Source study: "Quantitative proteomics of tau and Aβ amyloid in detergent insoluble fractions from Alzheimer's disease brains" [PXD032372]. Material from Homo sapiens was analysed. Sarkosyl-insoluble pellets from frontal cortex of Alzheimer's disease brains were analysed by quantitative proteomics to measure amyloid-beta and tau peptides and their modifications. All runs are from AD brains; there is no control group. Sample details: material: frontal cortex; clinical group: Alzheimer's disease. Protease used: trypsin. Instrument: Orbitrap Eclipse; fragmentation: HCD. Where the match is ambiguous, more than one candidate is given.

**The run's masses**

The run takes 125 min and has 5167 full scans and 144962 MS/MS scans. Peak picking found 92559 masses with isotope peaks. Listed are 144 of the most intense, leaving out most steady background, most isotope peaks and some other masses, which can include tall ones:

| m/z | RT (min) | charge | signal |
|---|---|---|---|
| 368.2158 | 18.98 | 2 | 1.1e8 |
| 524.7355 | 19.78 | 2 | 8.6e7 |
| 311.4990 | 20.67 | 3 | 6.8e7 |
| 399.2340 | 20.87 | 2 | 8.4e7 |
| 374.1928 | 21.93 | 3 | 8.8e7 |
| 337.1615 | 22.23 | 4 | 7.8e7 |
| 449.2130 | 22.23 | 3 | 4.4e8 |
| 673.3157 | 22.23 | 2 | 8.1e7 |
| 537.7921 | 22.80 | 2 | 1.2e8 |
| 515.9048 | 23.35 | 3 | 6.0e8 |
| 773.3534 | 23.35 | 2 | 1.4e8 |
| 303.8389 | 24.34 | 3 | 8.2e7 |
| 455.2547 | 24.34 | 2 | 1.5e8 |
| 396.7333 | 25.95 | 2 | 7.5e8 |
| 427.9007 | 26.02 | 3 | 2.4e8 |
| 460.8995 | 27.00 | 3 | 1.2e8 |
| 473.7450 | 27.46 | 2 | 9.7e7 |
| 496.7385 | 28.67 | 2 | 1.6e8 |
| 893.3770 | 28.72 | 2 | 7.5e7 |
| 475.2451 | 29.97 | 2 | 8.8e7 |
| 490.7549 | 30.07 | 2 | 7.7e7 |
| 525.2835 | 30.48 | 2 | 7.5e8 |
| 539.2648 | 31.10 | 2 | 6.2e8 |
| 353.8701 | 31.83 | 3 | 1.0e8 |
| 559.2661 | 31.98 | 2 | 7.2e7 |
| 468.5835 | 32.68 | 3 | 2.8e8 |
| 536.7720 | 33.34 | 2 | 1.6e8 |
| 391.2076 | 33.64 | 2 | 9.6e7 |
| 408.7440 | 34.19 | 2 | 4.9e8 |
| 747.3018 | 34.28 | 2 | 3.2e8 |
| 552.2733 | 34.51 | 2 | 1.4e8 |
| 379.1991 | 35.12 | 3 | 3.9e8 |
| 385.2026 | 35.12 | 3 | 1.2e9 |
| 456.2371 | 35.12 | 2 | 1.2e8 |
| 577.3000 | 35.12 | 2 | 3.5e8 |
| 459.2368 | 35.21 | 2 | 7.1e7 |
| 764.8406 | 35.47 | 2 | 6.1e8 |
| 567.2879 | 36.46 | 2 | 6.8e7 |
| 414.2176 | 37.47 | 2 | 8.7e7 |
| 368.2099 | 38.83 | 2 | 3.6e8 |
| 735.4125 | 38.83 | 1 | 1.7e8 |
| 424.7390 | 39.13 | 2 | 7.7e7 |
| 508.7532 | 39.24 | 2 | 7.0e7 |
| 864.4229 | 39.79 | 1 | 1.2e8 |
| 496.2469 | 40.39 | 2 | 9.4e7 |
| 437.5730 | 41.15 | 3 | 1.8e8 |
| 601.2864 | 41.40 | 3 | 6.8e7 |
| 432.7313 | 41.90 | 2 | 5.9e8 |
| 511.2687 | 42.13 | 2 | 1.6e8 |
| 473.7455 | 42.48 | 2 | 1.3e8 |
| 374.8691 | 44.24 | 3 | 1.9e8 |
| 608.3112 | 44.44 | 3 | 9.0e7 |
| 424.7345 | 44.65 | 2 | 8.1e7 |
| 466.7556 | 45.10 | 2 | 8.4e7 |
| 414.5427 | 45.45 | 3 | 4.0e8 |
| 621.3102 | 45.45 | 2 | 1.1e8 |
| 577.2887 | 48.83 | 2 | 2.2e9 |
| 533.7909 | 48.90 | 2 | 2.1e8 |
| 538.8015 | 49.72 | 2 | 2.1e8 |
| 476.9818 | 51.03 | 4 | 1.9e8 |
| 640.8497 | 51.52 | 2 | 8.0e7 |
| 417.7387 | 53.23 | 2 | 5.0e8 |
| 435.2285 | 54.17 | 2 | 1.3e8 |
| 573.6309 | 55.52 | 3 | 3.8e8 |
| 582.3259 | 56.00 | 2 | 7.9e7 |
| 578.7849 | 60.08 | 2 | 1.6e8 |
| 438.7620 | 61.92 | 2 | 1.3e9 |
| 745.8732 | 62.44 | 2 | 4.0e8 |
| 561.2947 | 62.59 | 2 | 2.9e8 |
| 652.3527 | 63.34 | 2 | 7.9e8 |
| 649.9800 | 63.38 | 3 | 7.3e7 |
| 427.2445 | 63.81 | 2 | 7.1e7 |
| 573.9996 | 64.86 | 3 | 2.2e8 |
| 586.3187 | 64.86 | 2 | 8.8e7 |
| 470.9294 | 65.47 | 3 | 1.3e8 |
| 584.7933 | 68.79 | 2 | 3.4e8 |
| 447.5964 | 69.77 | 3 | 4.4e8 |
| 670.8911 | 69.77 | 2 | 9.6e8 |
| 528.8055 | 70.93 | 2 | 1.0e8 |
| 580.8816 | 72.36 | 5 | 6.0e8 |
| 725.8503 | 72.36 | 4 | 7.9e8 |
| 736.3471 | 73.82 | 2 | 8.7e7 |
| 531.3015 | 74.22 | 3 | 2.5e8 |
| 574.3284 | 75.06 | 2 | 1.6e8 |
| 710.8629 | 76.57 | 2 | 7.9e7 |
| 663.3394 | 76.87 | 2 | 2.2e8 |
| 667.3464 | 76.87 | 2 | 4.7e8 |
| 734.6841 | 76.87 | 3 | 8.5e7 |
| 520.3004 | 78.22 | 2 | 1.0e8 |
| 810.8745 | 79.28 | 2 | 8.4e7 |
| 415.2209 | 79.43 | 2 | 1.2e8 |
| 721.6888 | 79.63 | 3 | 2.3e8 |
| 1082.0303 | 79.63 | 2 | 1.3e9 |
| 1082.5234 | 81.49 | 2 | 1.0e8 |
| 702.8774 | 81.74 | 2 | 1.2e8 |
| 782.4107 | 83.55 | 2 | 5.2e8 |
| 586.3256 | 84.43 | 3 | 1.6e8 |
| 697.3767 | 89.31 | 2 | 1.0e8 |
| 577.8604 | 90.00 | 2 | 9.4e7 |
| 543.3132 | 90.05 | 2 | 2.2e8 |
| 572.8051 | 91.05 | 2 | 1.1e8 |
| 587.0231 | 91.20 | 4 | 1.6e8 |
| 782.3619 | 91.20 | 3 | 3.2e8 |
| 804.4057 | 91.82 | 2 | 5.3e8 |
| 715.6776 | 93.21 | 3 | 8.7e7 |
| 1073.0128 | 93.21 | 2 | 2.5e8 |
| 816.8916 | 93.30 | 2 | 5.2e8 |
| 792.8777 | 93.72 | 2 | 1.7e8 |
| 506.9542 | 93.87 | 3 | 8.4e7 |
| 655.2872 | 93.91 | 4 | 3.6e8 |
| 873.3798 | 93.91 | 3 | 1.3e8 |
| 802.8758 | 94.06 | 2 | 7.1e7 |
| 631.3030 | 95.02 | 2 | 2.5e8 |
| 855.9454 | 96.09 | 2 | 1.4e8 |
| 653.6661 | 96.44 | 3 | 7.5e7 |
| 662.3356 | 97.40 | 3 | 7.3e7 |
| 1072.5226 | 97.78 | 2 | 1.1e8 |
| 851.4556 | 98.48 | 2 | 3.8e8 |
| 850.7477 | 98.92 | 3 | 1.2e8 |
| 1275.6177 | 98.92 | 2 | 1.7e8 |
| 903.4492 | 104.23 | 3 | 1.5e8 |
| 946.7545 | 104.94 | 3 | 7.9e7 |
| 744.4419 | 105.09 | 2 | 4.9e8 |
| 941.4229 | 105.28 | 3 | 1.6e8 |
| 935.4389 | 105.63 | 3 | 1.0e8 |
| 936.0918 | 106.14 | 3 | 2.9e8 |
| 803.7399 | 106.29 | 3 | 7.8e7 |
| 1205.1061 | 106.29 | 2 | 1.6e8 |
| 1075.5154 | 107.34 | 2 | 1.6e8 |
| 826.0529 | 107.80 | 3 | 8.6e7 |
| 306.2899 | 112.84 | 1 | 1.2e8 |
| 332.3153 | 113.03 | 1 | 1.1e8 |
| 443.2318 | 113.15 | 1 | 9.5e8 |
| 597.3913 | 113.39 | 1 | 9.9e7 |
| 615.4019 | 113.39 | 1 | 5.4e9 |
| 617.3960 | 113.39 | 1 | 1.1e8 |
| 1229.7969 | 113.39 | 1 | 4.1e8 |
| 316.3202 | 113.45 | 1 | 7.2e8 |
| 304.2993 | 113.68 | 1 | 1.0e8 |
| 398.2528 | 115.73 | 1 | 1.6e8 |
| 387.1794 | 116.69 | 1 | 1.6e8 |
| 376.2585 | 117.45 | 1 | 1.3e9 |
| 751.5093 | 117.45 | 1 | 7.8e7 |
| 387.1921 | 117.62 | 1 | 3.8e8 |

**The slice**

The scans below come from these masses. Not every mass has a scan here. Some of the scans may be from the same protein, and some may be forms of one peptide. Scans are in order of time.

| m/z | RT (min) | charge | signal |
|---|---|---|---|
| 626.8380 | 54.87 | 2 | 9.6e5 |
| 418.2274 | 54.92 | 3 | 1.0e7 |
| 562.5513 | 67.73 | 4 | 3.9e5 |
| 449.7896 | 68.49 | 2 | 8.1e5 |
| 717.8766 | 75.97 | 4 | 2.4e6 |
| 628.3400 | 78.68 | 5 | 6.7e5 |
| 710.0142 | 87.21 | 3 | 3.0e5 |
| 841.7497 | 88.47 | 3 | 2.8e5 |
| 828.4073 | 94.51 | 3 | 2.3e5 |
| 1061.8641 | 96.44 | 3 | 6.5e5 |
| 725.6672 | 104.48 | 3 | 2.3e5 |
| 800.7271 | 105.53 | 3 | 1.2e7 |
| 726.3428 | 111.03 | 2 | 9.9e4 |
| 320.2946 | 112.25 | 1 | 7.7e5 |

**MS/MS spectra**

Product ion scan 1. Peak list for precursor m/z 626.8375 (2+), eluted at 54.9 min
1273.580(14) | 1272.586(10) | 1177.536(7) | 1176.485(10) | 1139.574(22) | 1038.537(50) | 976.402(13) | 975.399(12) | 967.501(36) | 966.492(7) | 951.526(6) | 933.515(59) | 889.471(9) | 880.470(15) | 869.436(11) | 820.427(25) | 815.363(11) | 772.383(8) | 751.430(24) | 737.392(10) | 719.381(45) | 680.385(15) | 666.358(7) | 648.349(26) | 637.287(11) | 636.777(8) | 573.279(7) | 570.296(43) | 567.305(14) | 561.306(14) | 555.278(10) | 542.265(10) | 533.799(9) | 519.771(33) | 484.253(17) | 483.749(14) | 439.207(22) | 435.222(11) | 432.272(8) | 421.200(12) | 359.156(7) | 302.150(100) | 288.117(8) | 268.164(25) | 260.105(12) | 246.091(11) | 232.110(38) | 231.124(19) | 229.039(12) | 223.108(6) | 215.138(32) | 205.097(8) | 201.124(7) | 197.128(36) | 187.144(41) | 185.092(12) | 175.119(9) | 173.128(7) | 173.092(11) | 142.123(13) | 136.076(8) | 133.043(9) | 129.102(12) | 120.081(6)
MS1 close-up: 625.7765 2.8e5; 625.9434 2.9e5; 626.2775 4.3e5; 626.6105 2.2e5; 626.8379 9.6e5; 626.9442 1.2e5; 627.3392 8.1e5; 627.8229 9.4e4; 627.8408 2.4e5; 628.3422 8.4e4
Ion assignments:
205.097: y1 +W
302.150: y2 +P
439.207: y3 +H
567.305: y4 +K
680.385: y5 +L
751.430: y6 +A
880.470: y7 +E
967.501: y8 +S
484.253: y8²⁺
1038.537: y9 +A
519.771: y9²⁺
1139.574: y10 +T
570.296: y10²⁺
215.138: b2 +IT
951.526: b9
421.200: y3-H2O
197.128: b2-H2O
268.164: b3-H2O
555.278: b6-H2O
933.515: b9-H2O
187.144: a2
173.092: int TA
288.117: int ASE
359.156: int ASEA
Top hit: ITASEALKHPW [confident]

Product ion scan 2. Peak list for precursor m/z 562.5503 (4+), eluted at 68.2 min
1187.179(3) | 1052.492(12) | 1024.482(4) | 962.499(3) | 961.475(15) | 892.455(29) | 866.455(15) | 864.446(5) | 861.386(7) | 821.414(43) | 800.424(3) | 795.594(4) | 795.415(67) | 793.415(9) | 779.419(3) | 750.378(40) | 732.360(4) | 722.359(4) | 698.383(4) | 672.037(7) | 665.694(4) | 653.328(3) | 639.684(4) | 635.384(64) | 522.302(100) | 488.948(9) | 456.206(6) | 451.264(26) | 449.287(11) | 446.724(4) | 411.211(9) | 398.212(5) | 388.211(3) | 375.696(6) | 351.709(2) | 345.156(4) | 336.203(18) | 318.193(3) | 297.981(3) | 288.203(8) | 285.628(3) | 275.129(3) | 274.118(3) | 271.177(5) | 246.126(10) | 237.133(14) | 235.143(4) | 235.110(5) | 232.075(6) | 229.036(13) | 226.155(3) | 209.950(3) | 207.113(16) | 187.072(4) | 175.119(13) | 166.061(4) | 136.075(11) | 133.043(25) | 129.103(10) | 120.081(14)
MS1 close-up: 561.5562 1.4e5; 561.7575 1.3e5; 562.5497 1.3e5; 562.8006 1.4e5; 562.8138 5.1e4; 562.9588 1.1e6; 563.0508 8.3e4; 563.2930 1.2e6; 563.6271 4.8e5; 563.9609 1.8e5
Ion assignments:
175.119: y1 +R
288.203: y2 +I
451.264: y3 +Y
522.302: y4 +A
635.384: y5 +I
318.193: y5²⁺
795.415: y6 +C[+57.0215]
398.212: y6²⁺
866.455: y7 +A
271.177: y2-NH3
187.072: int DA
232.075: int AC[+57.0215]
237.133: int HV
345.156: int AC[+57.0215]I
449.287: int VHLV
133.043: C(cam) immonium
136.075: Y immonium
Top hit: ILNPHVHLVGDDAAC[+57.0215]IAYIR [probable]

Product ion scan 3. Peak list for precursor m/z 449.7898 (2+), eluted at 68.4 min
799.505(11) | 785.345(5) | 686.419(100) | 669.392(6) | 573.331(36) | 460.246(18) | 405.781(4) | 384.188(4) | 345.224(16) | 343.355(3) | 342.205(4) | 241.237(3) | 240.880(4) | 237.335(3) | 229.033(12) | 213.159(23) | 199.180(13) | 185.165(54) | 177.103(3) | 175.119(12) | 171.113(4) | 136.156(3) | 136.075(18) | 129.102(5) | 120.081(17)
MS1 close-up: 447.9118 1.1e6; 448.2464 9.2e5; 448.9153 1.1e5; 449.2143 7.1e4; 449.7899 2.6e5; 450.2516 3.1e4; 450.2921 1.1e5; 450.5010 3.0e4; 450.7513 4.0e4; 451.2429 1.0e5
Ion assignments:
175.119: y1 +R
345.224: y3 +VA
460.246: y4 +D
573.331: y5 +L
686.419: y6 +L
799.505: y7 +I
213.159: b2 +VI
669.392: y6-NH3
185.165: a2
171.113: int VA
342.205: int LLD
Top hit: VILLDVAR [confident]

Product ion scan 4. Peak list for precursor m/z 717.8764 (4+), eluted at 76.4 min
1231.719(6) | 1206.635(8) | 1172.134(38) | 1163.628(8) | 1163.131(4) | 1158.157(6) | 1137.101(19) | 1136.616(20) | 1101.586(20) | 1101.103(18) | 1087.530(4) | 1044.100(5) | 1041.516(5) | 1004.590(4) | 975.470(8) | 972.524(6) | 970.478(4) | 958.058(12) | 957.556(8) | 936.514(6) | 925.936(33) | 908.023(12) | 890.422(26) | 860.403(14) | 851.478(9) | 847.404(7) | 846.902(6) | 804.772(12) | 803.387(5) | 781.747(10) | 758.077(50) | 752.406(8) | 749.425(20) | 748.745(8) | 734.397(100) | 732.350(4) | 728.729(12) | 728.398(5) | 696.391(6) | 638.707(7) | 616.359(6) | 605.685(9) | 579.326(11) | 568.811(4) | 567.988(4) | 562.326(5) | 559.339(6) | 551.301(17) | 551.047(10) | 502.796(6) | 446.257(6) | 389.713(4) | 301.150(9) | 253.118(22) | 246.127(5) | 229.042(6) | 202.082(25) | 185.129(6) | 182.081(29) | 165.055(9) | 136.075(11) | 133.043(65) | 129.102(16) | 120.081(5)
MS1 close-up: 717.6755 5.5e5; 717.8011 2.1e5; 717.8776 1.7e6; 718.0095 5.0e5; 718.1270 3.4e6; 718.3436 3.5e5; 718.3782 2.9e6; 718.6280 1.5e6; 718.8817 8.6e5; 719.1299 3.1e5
Ion assignments:
182.081: y1 +Y
253.118: y2 +A
202.082: b2 +SN
389.713: b7²⁺
446.257: b8²⁺ +I
1004.590: b9 +I
502.796: b9²⁺
559.339: b10²⁺ +L
1231.719: b11 +N
616.359: b11²⁺
851.478: b15²⁺
567.988: b15³⁺
908.023: b16²⁺ +L
605.685: b16³⁺
957.556: b17²⁺ +V
638.707: b17³⁺
1101.103: b20²⁺ +GDD
734.397: b20³⁺
1136.616: b21²⁺ +A
758.077: b21³⁺
1172.134: b22²⁺ +A
781.747: b22³⁺
1163.131: b22-H2O²⁺
1163.628: b22-NH3²⁺
185.129: int IA
133.043: C(cam) immonium
136.075: Y immonium
958.058: b17²⁺ iso1
Top hit: SNKPIHTIILNPHVHLVGDDAAC[+57.0215]IAY [confident]

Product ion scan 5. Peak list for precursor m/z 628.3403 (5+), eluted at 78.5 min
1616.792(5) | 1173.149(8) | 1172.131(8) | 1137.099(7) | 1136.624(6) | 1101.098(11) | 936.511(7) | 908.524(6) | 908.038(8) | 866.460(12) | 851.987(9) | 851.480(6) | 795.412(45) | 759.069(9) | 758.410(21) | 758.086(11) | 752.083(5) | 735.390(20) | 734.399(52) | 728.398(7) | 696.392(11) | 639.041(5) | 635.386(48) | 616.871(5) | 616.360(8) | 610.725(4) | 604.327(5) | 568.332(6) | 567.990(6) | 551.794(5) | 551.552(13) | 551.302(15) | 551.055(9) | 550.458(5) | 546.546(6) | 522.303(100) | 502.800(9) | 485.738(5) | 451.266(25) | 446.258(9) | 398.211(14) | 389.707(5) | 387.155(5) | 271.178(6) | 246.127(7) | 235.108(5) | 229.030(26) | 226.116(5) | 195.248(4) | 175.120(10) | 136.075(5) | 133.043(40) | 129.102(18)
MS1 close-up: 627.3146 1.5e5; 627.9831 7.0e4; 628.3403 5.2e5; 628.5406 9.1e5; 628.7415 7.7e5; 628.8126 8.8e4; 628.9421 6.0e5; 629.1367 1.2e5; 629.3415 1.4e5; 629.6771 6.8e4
Relative to scan 4, the neutral mass is about 269.19 Da heavier. The peaks in common include scan 4's b15²⁺, b15³⁺, b16²⁺, b20²⁺, b20³⁺, b21²⁺, b21³⁺ and b22²⁺. Moved by the same mass: scan 4's y1 to 451.266 (y3 here), y2 to 522.303 (y4 here).
Ion assignments:
175.120: y1 +R
451.266: y3 +YI
522.303: y4 +A
635.386: y5 +I
795.412: y6 +C[+57.0215]
398.211: y6²⁺
866.460: y7 +A
389.707: b7²⁺
446.258: b8²⁺ +I
502.800: b9²⁺ +I
616.360: b11²⁺ +LN
851.480: b15²⁺
567.990: b15³⁺
908.038: b16²⁺ +L
1101.098: b20²⁺
734.399: b20³⁺
1136.624: b21²⁺ +A
758.086: b21³⁺
1172.131: b22²⁺ +A
271.178: y2-NH3
235.108: int AY
133.043: C(cam) immonium
136.075: Y immonium
851.987: b15²⁺ iso1
Top hit: SNKPIHTIILNPHVHLVGDDAAC[+57.0215]IAYIR [probable]

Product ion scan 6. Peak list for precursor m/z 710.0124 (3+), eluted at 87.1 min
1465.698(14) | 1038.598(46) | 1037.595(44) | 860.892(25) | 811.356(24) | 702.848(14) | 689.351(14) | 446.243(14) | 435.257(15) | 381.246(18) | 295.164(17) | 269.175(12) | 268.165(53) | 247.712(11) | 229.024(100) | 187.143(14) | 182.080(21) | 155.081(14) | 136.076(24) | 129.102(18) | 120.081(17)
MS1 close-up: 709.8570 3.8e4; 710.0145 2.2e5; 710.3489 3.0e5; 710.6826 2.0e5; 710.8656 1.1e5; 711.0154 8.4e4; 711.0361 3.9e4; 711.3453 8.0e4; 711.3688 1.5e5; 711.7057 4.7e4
Ion assignments:
182.080: y1 +Y
295.164: y2 +L
811.356: b14²⁺
860.892: b15²⁺ +V
136.076: Y immonium
Top hit: KDPYGKPVDM[+15.9949]WAC[+57.0215]GVILY [likely]; KDPYGKPVDMW[+15.9949]AC[+57.0215]GVILY [unlikely]; KDPYGKP[+15.9949]VDMWAC[+57.0215]GVILY [unlikely]

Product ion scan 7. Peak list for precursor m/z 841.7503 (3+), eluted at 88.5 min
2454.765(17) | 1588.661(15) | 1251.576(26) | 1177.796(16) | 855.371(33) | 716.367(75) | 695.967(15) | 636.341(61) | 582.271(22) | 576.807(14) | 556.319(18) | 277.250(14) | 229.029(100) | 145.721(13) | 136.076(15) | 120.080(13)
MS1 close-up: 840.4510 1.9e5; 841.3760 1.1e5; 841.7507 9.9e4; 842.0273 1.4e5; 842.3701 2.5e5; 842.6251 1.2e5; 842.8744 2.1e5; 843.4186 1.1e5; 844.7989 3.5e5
Ion assignments: nothing assigned
Top hit: unidentified

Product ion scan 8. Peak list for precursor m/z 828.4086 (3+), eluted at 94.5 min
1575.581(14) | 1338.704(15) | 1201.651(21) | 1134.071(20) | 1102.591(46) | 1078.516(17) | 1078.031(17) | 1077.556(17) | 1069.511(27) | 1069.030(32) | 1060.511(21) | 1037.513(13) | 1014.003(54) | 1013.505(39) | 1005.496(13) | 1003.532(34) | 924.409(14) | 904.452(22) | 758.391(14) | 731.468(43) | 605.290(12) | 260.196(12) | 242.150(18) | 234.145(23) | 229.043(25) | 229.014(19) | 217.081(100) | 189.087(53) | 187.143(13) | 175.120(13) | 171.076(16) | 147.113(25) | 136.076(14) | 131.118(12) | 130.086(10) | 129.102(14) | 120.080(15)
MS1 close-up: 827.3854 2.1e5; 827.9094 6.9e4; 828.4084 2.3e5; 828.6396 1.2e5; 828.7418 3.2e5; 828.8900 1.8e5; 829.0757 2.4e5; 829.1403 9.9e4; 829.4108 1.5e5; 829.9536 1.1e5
Ion assignments:
147.113: y1 +K
260.196: y2 +L
187.143: y3²⁺ +L
904.452: y8
1003.532: y9 +V
1102.591: y10 +V
1201.651: y11 +V
1338.704: y12 +H
1013.505: y18²⁺
1134.071: y20²⁺ +LQ
217.081: b2 +SE
129.102: y1-H2O
130.086: y1-NH3
189.087: a2
242.150: int LQ
1014.003: y18²⁺ iso1
Top hit: SELQDEENSLHVVVNC[+57.0215]GEALLK [probable]

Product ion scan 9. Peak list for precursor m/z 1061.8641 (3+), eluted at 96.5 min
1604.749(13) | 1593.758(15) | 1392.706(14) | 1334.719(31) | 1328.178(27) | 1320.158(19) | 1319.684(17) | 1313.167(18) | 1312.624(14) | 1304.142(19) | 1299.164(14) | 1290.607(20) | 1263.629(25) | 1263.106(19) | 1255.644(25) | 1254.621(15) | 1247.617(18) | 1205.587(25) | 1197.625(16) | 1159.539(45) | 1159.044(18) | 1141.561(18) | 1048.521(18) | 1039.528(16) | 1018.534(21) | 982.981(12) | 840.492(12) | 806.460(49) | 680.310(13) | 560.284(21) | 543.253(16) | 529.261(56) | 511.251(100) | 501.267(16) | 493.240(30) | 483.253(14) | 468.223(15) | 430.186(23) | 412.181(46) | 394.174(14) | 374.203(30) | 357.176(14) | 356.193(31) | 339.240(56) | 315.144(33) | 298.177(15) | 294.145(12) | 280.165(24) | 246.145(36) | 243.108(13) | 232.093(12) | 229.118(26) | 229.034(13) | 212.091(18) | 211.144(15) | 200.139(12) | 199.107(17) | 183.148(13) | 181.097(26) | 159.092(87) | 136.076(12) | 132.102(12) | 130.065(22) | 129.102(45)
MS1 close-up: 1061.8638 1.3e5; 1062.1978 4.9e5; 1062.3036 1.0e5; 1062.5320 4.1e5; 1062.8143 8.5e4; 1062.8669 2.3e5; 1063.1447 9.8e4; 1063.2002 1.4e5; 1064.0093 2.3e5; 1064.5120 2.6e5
Ion assignments:
132.102: y1 +I
246.145: y2 +N
374.203: y3 +Q
560.284: y4 +W
1159.044: y21²⁺
1328.178: y24²⁺ +PIK
232.093: b3 +SGS
529.261: b6 +PTV
1334.719: b13
229.118: y2-NH3
356.193: y3-H2O
357.176: y3-NH3
543.253: y4-NH3
412.181: b5-H2O
511.251: b6-H2O
1304.142: b26-NH3²⁺
501.267: a6
280.165: int PTV-H2O
298.177: int PTV
339.240: int PIK
680.310: int PPC[+57.0215]IPN[+0.9840]
159.092: W immonium
1159.539: y21²⁺ iso1
Top hit: SGSPTVPIKPPC[+57.0215]IPN[+0.9840]GKENFSGGTSLWQNI [possible]; SGSPTVPIKPPC[+57.0215]IPNGKEN[+0.9840]FSGGTSLWQNI [unlikely]

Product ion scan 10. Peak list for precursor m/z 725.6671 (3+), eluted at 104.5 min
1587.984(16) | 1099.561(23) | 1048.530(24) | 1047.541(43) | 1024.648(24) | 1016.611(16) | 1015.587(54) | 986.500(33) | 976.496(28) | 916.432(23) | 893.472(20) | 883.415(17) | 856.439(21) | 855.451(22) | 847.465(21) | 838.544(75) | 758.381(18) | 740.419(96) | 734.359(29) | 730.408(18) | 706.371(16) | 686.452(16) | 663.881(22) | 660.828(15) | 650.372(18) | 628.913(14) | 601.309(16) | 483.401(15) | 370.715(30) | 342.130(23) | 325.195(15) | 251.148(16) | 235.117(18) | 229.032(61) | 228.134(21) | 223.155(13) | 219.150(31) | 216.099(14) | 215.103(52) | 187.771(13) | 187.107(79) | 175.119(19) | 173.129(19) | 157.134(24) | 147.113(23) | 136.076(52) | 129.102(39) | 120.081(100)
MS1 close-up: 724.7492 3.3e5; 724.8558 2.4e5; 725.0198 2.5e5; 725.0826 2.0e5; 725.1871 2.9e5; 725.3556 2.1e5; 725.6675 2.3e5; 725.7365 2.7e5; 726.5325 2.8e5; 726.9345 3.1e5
Ion assignments:
175.119: y1 +R
740.419: y6
370.715: y6²⁺
855.451: y7 +D
986.500: y8 +M
1099.561: y9 +L
916.432: y15²⁺
215.103: b2 +DV
187.107: a2
342.130: int PED
120.081: F immonium
Top hit: DVEPEDPM[+15.9949]FLMDPFAIHR [probable]
Likely co-fragmented peptide: KFESEILEAISQNSVVIIR, charge 3, m/z 725.74; its peaks: y6 686.452, b8 976.496, y9 1015.587, b9 1047.541

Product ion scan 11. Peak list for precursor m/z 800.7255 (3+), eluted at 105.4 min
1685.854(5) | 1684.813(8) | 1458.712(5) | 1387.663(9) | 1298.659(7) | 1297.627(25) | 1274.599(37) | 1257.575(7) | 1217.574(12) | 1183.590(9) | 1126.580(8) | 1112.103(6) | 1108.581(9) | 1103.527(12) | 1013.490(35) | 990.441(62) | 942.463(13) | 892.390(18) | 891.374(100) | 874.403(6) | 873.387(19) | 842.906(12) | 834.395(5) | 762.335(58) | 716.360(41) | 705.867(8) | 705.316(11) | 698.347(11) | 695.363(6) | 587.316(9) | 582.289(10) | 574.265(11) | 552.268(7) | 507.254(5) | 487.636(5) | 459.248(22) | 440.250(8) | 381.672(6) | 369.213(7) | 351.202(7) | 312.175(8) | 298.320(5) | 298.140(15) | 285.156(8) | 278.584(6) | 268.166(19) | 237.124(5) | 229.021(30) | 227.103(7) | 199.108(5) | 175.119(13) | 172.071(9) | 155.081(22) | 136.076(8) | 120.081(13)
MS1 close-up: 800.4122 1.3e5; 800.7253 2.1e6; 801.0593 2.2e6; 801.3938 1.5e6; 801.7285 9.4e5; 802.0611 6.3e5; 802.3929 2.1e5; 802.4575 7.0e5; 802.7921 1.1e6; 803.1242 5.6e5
Ion assignments:
175.119: y1 +R
312.175: y2 +H
459.248: y3 +F
574.265: y4 +D
705.316: y5 +M
762.335: y6 +G
381.672: y6²⁺
891.374: y7 +E
990.441: y8 +V
1103.527: y9 +L
552.268: y9²⁺
1217.574: y10 +N
1274.599: y11 +G
1387.663: y12 +L
1458.712: y13 +A
1684.813: y15 +PE
842.906: y15²⁺
155.081: b2 +PG
268.166: b3 +L
369.213: b4 +T
440.250: b5 +A
587.316: b6 +F
716.360: b7 +E
942.463: b9 +PE
1013.490: b10 +A
1126.580: b11 +L
1183.590: b12 +G
1297.627: b13 +N
1257.575: y11-NH3
834.395: y15-NH3²⁺
351.202: b4-H2O
698.347: b7-H2O
1108.581: b11-H2O
172.071: int GN
199.108: int EP-CO
227.103: int EP
285.156: int LGN
298.140: int PEA
582.289: int PEALGN
120.081: F immonium
Top hit: PGLTAFEPEALGNLVEGMDFHR [confident]

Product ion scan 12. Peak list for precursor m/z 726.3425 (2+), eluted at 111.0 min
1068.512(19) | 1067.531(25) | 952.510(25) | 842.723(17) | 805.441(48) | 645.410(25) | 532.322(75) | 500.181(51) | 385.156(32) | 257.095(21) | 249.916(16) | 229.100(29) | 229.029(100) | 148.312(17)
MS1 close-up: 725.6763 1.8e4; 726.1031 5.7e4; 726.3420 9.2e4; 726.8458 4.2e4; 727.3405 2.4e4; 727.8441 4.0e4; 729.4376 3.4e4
Ion assignments:
532.322: y4
645.410: y5 +L
805.441: y6 +C[+57.0215]
952.510: y7 +F
1067.531: y8 +D
257.095: b2 +C[+39.9949]L
385.156: b3 +Q
500.181: b4 +D
229.100: a2
Top hit: C[+39.9949]LQDFC[+57.0215]LPFLR [likely]

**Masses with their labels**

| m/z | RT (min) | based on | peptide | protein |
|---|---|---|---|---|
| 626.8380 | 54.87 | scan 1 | ITASEALKHPW | CAMK2D |
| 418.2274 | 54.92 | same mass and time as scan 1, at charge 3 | ITASEALKHPW | CAMK2D |
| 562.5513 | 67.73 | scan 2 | ILNPHVHLVGDDAAC[+57.0215]IAYIR | CAMK2D |
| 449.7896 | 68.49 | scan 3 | VILLDVAR | RAB3GAP2 |
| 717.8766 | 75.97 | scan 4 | SNKPIHTIILNPHVHLVGDDAAC[+57.0215]IAY | CAMK2D |
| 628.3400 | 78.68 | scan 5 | SNKPIHTIILNPHVHLVGDDAAC[+57.0215]IAYIR | CAMK2D |
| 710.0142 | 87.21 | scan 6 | KDPYGKPVDM[+15.9949]WAC[+57.0215]GVILY (site uncertain) | CAMK2D |
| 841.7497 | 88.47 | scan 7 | unknown | - |
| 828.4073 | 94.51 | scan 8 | SELQDEENSLHVVVNC[+57.0215]GEALLK | UBR3 |
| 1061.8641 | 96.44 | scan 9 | SGSPTVPIKPPC[+57.0215]IPN[+0.9840]GKENFSGGTSLWQNI (uncertain) | CAMK2D, if the peptide is right |
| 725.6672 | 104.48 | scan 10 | DVEPEDPM[+15.9949]FLMDPFAIHR | MLF2 |
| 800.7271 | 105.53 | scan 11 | PGLTAFEPEALGNLVEGMDFHR | CAMK2D |
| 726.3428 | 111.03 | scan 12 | C[+39.9949]LQDFC[+57.0215]LPFLR (uncertain) | UBR3, if the peptide is right |
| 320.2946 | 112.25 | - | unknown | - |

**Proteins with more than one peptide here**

- Scans 1, 2, 4, 5, 6 and 11: 6 peptides of Calcium/calmodulin-dependent protein kinase type II subunit delta (CAMK2D, Q13557). These scans cover residues 188-205, 261-271, 375-396 and 406-433 of its 499 residues. Scan 9 may belong here too.